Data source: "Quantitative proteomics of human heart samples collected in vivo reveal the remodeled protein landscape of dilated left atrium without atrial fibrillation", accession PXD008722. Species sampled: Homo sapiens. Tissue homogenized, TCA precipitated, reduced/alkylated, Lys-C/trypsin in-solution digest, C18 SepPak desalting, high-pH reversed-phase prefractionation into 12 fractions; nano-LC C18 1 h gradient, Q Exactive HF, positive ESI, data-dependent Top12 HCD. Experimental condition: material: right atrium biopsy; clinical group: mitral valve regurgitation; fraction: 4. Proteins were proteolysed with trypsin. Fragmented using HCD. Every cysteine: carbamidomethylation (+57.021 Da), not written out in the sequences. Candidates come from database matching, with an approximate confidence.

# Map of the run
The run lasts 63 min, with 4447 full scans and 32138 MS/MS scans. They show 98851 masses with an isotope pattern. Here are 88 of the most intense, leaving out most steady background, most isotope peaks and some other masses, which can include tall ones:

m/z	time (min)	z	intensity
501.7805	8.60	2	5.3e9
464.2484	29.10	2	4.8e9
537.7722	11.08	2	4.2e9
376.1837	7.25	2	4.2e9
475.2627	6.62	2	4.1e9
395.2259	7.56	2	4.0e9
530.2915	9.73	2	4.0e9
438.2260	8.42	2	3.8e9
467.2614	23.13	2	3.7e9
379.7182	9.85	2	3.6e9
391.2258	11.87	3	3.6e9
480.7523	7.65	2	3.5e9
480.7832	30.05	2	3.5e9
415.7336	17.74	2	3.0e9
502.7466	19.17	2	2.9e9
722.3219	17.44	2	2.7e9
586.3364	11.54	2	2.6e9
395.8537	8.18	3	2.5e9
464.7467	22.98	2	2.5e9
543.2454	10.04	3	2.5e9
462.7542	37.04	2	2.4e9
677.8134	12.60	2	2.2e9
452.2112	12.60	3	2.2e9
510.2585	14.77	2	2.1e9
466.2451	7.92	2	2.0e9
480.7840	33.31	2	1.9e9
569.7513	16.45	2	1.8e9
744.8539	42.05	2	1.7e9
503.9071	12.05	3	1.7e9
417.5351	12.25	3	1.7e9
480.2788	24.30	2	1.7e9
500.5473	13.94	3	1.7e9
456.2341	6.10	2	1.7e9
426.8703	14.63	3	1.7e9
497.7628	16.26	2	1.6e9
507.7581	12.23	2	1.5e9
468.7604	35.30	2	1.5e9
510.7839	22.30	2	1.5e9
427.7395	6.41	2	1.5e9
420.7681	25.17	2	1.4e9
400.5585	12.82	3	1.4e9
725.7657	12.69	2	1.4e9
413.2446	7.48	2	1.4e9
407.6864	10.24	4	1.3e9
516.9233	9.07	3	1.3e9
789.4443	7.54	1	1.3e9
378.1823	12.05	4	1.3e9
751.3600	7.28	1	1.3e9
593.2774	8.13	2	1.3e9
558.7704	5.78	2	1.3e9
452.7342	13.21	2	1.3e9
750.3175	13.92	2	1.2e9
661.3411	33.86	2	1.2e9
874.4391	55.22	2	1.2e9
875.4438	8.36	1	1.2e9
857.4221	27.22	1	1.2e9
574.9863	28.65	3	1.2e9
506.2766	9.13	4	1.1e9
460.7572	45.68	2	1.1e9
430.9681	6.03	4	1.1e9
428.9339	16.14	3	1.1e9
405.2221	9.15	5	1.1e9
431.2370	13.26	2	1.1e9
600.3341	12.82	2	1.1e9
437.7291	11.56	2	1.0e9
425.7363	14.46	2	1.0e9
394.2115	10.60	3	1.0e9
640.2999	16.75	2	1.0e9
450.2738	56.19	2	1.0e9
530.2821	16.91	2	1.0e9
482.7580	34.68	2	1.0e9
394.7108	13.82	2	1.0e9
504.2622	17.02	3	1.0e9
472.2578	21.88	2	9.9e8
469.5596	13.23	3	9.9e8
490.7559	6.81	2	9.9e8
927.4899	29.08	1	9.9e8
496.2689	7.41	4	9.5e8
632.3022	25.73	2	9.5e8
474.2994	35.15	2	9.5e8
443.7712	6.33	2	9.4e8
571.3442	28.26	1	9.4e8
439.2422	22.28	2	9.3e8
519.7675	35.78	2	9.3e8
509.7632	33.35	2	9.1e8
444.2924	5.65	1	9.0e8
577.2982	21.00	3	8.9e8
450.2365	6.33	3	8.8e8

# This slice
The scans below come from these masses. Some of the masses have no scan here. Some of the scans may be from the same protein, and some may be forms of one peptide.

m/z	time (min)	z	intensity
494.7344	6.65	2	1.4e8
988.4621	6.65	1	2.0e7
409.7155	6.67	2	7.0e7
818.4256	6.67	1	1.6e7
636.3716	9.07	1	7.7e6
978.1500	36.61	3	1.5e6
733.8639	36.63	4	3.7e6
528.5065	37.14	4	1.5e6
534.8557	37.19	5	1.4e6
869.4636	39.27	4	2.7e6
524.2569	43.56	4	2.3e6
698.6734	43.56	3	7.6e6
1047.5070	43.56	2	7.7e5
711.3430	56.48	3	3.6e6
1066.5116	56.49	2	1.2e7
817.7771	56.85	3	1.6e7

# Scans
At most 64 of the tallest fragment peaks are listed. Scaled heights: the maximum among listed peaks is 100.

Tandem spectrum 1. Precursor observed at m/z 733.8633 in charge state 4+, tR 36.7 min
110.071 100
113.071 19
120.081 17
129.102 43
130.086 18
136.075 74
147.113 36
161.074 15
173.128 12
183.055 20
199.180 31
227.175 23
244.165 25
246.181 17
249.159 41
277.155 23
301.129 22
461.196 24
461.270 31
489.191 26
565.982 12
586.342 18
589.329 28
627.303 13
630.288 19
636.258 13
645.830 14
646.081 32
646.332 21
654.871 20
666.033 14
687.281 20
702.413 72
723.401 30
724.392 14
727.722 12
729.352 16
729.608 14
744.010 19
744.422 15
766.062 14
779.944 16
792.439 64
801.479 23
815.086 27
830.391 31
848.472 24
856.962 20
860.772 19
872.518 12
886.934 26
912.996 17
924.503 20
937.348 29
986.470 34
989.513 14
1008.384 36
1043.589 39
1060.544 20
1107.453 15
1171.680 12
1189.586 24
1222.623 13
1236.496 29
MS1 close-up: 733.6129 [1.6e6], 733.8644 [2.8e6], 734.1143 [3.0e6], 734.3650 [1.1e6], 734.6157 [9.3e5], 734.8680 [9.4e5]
Labelled peaks:
imm H: 110.071
imm F: 120.081
y(1)-H2O: 129.102
y(1)-NH3: 130.086
imm Y: 136.075
y(1): 147.113
a(2): 161.074
y(2): 246.181
int. YH: 301.129
a(4): 461.196
y(4): 461.270
b(4): 489.191
y(15)^3: 565.982
y(11)^2: 586.342
y(5): 589.329
b(16)^3: 630.288
b(5): 636.258
y(23)^4: 645.830
y(23)^4+i: 646.081
y(23)^4+2i: 646.332
y(12)^2: 654.871
b(12)^2: 687.281
y(6): 702.413
y(13)^2: 723.401
y(20)^3: 727.722
precursor-NH3^4: 729.352
precursor-NH3^4+i: 729.608
b(20)^3: 744.010
y(21)^3: 766.062
y(14)^2: 779.944
y(7): 801.479
y(22)^3: 815.086
y(15)^2: 848.472
y(23)^3: 860.772
y(8): 872.518
y(16)^2: 912.996
b(8): 937.348
b(9): 1008.384
y(10): 1043.589
b(10): 1107.453
y(11): 1171.680
b(11): 1236.496
ID: GMYHFDADAVEHLHHKGNAVLQSQVK at M+1, high, 99%
Protein: Nebulette (NEBL, O76041)

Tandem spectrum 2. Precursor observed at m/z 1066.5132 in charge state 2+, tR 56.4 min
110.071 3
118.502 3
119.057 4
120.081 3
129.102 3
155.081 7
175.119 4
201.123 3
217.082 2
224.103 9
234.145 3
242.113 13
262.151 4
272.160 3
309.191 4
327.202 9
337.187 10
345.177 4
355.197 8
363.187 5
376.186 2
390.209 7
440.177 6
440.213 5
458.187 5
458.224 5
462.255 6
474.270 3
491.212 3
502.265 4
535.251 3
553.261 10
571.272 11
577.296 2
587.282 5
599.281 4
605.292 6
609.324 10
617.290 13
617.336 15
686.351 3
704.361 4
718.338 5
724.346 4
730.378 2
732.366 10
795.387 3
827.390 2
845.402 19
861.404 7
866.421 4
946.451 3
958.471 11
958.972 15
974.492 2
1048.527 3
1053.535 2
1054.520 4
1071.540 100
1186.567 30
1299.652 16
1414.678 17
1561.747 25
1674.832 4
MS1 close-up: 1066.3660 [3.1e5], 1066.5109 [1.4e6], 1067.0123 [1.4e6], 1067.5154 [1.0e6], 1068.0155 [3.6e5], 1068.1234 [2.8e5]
Labelled peaks:
imm F: 120.081
int. PG: 155.081
y(1): 175.119
int. SI: 201.123
b(2): 217.082
int. PGS-H2O: 224.103
int. PGS: 242.113
y(2): 262.151
int. PGSI: 355.197
int. IFD: 376.186
y(3): 390.209
b(5)-H2O: 440.177
b(5): 458.187
int. FDLD: 491.212
int. PGSIF: 502.265
b(6)-H2O: 553.261
b(6): 571.272
int. PGSIFD: 617.290
y(5): 617.336
b(7): 718.338
y(6): 732.366
y(7): 861.404
b(9): 946.451
y(17)^2: 958.471
y(17)^2+i: 958.972
y(8): 974.492
y(9)-H2O: 1053.535
y(9)-NH3: 1054.520
y(9): 1071.540
y(10): 1186.567
y(11): 1299.652
y(12): 1414.678
y(13): 1561.747
y(14): 1674.832
ID: TDPGSIFDLDPLEDNIQSR, high, 99%
Protein: Nebulette (NEBL, O76041)

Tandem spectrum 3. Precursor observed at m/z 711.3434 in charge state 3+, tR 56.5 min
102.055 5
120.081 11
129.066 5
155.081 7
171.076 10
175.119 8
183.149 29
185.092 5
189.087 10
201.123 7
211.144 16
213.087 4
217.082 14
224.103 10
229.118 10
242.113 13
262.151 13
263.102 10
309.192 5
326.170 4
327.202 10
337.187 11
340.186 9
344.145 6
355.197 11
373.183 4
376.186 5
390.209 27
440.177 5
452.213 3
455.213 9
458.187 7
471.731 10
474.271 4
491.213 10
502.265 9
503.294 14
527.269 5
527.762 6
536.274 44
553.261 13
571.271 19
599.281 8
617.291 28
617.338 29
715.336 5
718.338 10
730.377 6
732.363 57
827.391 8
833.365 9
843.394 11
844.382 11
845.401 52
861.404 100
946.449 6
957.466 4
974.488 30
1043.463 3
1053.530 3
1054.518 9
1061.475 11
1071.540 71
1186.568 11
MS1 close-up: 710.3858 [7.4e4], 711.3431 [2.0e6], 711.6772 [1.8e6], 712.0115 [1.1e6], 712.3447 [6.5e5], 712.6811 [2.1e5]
Same neutral mass as scan 2, at another charge and at about the same time. Recurring here: scan 2's y(2), y(3), y(5), y(6), y(7), y(8), y(9) and y(10).
Labelled peaks:
imm E: 102.055
imm F: 120.081
int. PG: 155.081
y(1): 175.119
int. PL-CO: 183.149
int. DP-CO: 185.092
a(2): 189.087
int. SI: 201.123
int. PL: 211.144
int. DP: 213.087
b(2): 217.082
int. PGS-H2O: 224.103
int. DL: 229.118
int. PGS: 242.113
y(2): 262.151
int. FD: 263.102
int. LDP: 326.170
int. PLE: 340.186
int. DLD: 344.145
int. PGSI: 355.197
y(3)-NH3: 373.183
int. IFD: 376.186
y(3): 390.209
b(5)-H2O: 440.177
int. DPLE: 455.213
b(5): 458.187
int. FDLD: 491.213
int. PGSIF: 502.265
y(4): 503.294
y(9)-H2O^2: 527.269
y(9)-NH3^2: 527.762
y(9)^2: 536.274
b(6)-H2O: 553.261
b(6): 571.271
int. PGSIFD: 617.291
y(5): 617.338
y(6)-NH3: 715.336
b(7): 718.338
y(6): 732.363
b(8): 833.365
y(7)-H2O: 843.394
y(7)-NH3: 844.382
y(7): 861.404
b(9): 946.449
y(8)-NH3: 957.466
y(8): 974.488
b(10)-H2O: 1043.463
y(9)-H2O: 1053.530
y(9)-NH3: 1054.518
b(10): 1061.475
y(9): 1071.540
y(10): 1186.568
ID: TDPGSIFDLDPLEDNIQSR, high, 99%
Protein: Nebulette (NEBL, O76041)

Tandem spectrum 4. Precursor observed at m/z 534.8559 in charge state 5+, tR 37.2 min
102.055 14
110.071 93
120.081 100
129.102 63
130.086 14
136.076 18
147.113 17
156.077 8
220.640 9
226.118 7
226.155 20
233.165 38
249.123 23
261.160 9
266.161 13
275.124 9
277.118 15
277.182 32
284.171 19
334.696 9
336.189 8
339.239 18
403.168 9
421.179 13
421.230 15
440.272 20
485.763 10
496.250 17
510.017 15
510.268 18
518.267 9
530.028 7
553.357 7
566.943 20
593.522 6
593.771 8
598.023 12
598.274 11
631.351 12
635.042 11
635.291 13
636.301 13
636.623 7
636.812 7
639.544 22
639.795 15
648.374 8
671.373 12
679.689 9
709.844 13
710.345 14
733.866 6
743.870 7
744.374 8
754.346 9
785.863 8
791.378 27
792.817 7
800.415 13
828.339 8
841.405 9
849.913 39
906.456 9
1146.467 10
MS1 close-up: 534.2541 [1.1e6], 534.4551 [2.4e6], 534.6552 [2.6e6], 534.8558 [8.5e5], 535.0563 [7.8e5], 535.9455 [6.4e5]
Labelled peaks:
imm E: 102.055
imm H: 110.071
imm F: 120.081
y(1)-H2O: 129.102
y(1)-NH3: 130.086
imm Y: 136.076
y(1): 147.113
a(2): 233.165
b(2): 261.160
y(2)-H2O: 266.161
y(2): 284.171
y(5)^2: 336.189
y(3): 421.230
y(8)^2: 485.763
y(5): 671.373
y(12)^2: 709.844
y(12)^2+i: 710.345
y(6): 800.415
ID: LFEENKGMYHFDADAVEHLHHK at M+3, fairly high, 90%
Protein: Nebulette (NEBL, O76041)

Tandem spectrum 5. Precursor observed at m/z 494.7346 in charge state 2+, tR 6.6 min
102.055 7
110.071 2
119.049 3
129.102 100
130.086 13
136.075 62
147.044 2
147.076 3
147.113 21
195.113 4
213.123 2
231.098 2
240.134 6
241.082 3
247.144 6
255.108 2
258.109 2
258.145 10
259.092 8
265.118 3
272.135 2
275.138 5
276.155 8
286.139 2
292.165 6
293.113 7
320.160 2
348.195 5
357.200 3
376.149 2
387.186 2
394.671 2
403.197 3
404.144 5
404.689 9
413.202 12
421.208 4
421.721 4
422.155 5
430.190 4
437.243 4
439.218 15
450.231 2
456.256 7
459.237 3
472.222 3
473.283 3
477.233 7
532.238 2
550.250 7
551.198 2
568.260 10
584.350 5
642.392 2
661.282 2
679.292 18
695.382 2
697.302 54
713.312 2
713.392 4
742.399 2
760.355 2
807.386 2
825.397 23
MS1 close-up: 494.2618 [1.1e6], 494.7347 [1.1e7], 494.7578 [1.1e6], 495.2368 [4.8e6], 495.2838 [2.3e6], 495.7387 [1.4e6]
Labelled peaks:
imm E: 102.055
y(1)-H2O: 129.102
y(1)-NH3: 130.086
imm Y: 136.075
y(1): 147.113
int. EE-CO: 231.098
int. EE-H2O: 241.082
y(2)-H2O: 258.145
int. EE: 259.092
int. EY-CO: 265.118
b(2)-NH3: 275.138
y(2): 276.155
b(2): 292.165
int. EY: 293.113
int. KEE: 387.186
b(3)-H2O: 403.197
int. EEY-H2O: 404.144
y(6)-NH3^2: 404.689
y(6)^2: 413.202
b(3): 421.208
int. EEY: 422.155
y(3): 439.218
b(4)-H2O: 532.238
b(4): 550.250
int. EEYE: 551.198
y(4): 568.260
y(5)-H2O: 679.292
y(5): 697.302
b(5): 713.312
y(6)-H2O: 807.386
y(6): 825.397
ID: YKEEYEK, high, 99%
Protein: Nebulette (NEBL, O76041) (or a close relative)

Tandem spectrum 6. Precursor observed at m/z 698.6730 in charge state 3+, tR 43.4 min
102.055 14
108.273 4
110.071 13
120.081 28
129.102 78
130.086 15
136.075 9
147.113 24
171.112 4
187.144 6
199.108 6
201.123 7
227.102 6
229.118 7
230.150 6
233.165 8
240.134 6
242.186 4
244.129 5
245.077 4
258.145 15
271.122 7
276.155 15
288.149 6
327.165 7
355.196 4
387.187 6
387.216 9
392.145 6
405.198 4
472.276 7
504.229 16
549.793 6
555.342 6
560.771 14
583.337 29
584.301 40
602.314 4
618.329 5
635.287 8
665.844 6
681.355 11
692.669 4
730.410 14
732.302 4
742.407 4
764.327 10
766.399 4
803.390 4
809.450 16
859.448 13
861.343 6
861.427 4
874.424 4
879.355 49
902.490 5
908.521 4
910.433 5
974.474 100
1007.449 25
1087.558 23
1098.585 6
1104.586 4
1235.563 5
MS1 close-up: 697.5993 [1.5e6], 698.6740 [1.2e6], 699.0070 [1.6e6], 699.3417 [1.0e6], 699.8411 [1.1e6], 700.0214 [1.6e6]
Labelled peaks:
imm E: 102.055
imm F: 120.081
y(1)-H2O: 129.102
y(1)-NH3: 130.086
y(1): 147.113
int. DI-CO: 201.123
int. DI: 229.118
int. IK: 242.186
int. KD: 244.129
int. ED: 245.077
y(2)-H2O: 258.145
b(2)-NH3: 271.122
y(2): 276.155
b(2): 288.149
y(3)-H2O: 387.187
b(3): 387.216
int. FED: 392.145
y(3): 405.198
y(8)^2: 504.229
a(5): 555.342
y(9)^2: 560.771
b(5): 583.337
y(5): 635.287
b(11)^2: 665.844
precursor-H2O^3: 692.669
b(6): 730.410
y(6): 764.327
b(7): 859.448
y(7)-H2O: 861.343
y(7): 879.355
b(8): 974.474
y(8): 1007.449
b(9): 1087.558
y(10): 1235.563
ID: MRVPVFEDIKDETEEEK, high, 99%
Protein: Nebulette (NEBL, O76041)

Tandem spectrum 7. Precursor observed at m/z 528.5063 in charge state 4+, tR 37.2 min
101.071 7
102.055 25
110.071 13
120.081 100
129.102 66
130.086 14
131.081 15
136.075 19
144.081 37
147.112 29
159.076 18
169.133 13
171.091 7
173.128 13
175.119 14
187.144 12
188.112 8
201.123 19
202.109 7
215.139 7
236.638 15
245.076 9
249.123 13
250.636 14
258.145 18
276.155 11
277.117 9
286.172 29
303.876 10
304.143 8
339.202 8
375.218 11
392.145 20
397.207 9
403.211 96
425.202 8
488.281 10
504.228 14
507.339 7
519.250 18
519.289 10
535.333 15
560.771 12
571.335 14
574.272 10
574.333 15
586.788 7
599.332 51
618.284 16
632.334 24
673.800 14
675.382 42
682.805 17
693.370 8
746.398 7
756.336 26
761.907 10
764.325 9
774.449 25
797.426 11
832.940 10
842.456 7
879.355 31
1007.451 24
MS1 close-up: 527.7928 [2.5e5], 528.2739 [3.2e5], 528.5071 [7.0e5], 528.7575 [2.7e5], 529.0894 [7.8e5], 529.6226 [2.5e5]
Labelled peaks:
imm E: 102.055
imm F: 120.081
y(1)-H2O: 129.102
y(1)-NH3: 130.086
y(1): 147.112
b(3)^2: 202.109
int. ED: 245.076
int. FE-CO: 249.123
b(4)^2: 250.636
y(2)-H2O: 258.145
y(2): 276.155
int. FE: 277.117
b(2): 304.143
a(3): 375.218
int. FED: 392.145
b(3): 403.211
y(8)^2: 504.228
b(5)-CH4SO: 535.333
y(9)^2: 560.771
a(5): 571.335
b(5): 599.332
y(10)^2: 618.284
y(11)-H2O^2: 673.800
y(11)^2: 682.805
b(6): 746.398
y(12)^2: 756.336
y(6): 764.325
y(7): 879.355
y(8): 1007.451
ID: M(ox)RVPVFEDIKDETEEEK at M+1, high, 99%
Protein: Nebulette (NEBL, O76041)

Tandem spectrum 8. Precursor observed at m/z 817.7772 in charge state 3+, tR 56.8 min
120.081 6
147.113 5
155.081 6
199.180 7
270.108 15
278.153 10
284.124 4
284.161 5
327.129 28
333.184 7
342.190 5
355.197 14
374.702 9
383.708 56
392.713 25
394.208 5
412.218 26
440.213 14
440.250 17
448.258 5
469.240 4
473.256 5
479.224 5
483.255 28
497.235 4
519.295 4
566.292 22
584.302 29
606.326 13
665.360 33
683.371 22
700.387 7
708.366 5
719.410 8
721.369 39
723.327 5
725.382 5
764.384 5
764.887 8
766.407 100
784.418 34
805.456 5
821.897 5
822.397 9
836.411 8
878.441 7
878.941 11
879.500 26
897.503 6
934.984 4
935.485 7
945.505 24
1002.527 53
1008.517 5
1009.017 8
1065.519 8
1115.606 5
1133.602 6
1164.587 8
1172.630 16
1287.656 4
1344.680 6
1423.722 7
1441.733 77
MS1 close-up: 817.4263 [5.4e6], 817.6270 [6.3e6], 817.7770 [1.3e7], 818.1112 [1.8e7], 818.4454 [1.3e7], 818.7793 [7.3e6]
Labelled peaks:
y(4)^2: 278.153
b(7)-H2O^2: 383.708
b(7)^2: 392.713
b(11)-NH3^2: 584.302
y(12)^2: 719.410
b(7)-H2O: 766.407
b(7): 784.418
ID: QDLKGLEETVAKELQTLH(ox)NLR, very low, 30%
Protein: Kinesin-1 heavy chain (KIF5B, P33176), if the peptide is right

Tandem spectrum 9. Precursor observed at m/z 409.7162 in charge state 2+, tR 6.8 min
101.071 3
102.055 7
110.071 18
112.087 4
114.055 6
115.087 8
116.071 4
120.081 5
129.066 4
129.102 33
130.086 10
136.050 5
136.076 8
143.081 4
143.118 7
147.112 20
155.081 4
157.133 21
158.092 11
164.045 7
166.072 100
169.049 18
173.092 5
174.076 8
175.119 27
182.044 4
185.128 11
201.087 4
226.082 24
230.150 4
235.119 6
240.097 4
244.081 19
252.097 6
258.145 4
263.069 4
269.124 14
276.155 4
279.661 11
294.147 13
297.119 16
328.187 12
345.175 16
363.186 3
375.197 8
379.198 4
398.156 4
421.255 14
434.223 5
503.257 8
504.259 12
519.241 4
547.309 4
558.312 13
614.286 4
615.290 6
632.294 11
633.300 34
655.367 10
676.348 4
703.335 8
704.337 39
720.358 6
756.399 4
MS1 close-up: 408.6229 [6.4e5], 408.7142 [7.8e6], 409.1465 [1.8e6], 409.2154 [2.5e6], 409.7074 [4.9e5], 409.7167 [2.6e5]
Labelled peaks:
imm E: 102.055
a(2): 115.087
y(1)-H2O: 129.102
y(1)-NH3: 130.086
b(2): 143.081
y(1): 147.112
y(2)-H2O: 258.145
y(2): 276.155
y(3)-H2O: 345.175
y(3): 363.186
y(4): 434.223
y(5): 547.309
y(6): 676.348
ID: AAEIASEK, fairly high, 90%
Protein: Nebulette (NEBL, O76041)

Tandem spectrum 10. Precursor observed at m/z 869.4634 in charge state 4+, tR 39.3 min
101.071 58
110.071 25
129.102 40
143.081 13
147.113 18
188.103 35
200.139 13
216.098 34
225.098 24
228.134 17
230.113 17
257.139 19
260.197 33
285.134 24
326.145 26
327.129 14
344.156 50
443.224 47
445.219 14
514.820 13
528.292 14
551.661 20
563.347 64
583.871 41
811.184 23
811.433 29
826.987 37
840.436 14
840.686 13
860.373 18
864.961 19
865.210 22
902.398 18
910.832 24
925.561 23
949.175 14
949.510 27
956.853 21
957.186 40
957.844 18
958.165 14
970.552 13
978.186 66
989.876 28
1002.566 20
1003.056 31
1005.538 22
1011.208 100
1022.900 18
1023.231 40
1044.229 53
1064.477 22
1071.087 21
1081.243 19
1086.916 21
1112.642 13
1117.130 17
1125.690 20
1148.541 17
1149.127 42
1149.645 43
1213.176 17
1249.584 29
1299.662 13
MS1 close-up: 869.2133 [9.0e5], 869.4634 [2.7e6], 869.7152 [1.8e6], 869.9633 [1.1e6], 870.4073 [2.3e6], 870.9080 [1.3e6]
Labelled peaks:
imm Q: 101.071
imm H: 110.071
y(1)-H2O: 129.102
int. AA: 143.081
y(1): 147.113
a(2): 188.103
int. QV-CO: 200.139
b(2): 216.098
int. QV: 228.134
int. TQ: 230.113
y(2): 260.197
b(3)-H2O: 326.145
b(3)-NH3: 327.129
b(3): 344.156
b(4): 443.224
y(10)^2: 583.871
precursor-NH3^4: 864.961
precursor-NH3^4+i: 865.210
y(24)^3: 910.832
y(25)^3: 949.175
y(25)^3+i: 949.510
y(26)^3: 978.186
y(27)^3: 1011.208
y(28)^3: 1044.229
y(18)^2: 1071.087
y(29)^3: 1086.916
y(20)-CH4SO^2: 1117.130
y(20)^2: 1149.127
y(21)^2: 1213.176
ID: NTQVVSDAAYKGVHPHIVEM(ox)DRRPGIIVDLK at M+1, medium, 80%
Protein: Nebulette (NEBL, O76041), if the peptide is right

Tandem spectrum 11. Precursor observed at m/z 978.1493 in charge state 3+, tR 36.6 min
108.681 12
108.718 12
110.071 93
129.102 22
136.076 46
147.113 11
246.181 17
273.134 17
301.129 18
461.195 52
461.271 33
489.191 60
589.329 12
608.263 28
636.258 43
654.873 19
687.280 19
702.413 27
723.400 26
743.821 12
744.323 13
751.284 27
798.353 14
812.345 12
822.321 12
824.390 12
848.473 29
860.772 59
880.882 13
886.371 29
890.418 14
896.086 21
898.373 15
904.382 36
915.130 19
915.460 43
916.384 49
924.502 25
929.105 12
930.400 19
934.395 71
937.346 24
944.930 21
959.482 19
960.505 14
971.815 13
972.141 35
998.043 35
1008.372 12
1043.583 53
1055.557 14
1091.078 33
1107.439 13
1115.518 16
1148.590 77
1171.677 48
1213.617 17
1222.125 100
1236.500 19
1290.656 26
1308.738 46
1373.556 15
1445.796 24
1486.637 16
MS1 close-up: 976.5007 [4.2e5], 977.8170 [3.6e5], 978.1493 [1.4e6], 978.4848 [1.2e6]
Labelled peaks:
imm H: 110.071
y(1)-H2O: 129.102
imm Y: 136.076
y(1): 147.113
y(2): 246.181
int. YH-CO: 273.134
int. YH: 301.129
a(4): 461.195
y(4): 461.271
b(4): 489.191
y(5): 589.329
a(5): 608.263
b(5): 636.258
y(12)^2: 654.873
b(12)^2: 687.280
y(6): 702.413
y(13)^2: 723.400
b(13)^2: 743.821
b(13)^2+i: 744.323
b(6): 751.284
b(14)^2: 812.345
b(7): 822.321
y(15)^2: 848.473
y(23)^3: 860.772
b(15)^2: 880.882
y(24)^3: 915.130
y(24)^3+i: 915.460
b(8): 937.346
b(16)^2: 944.930
precursor-H2O^3: 971.815
precursor-NH3^3: 972.141
y(18)^2: 998.043
y(10): 1043.583
y(19)^2: 1055.557
y(20)^2: 1091.078
b(20)^2: 1115.518
y(21)^2: 1148.590
y(11): 1171.677
y(22)-NH3^2: 1213.617
y(22)^2: 1222.125
b(11): 1236.500
y(23)^2: 1290.656
y(12): 1308.738
b(12): 1373.556
y(13): 1445.796
b(13): 1486.637
ID: GMYHFDADAVEHLHHKGNAVLQSQVK at M+1, high, 99%
Protein: Nebulette (NEBL, O76041)

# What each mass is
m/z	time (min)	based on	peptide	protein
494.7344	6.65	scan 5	YKEEYEK	NEBL (or a close relative)
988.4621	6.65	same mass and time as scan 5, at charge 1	YKEEYEK	NEBL (or a close relative)
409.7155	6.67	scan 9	AAEIASEK	NEBL
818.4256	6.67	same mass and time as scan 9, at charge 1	AAEIASEK	NEBL
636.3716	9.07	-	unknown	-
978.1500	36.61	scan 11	GMYHFDADAVEHLHHKGNAVLQSQVK at M+1	NEBL
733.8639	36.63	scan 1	GMYHFDADAVEHLHHKGNAVLQSQVK at M+1	NEBL
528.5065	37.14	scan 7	M(ox)RVPVFEDIKDETEEEK at M+1	NEBL
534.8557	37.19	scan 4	LFEENKGMYHFDADAVEHLHHK at M+3	NEBL
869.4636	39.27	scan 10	NTQVVSDAAYKGVHPHIVEM(ox)DRRPGIIVDLK at M+1 (uncertain)	NEBL, if the peptide is right
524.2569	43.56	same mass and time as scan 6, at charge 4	MRVPVFEDIKDETEEEK	NEBL
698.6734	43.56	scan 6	MRVPVFEDIKDETEEEK	NEBL
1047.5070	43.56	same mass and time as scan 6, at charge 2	MRVPVFEDIKDETEEEK	NEBL
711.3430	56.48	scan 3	TDPGSIFDLDPLEDNIQSR	NEBL
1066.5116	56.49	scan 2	TDPGSIFDLDPLEDNIQSR	NEBL
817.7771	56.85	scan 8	QDLKGLEETVAKELQTLH(ox)NLR (only a guess)	KIF5B, if the peptide is right

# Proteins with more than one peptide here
- Scans 1, 2, 3, 4, 5, 6, 7, 9 and 11: 6 peptides of Nebulette (NEBL, O76041). These scans cover residues 1-17, 307-345, 477-484 and 846-864 of its 1014 residues. 1 of the peptides could also come from a close relative. Scan 10 may belong here too.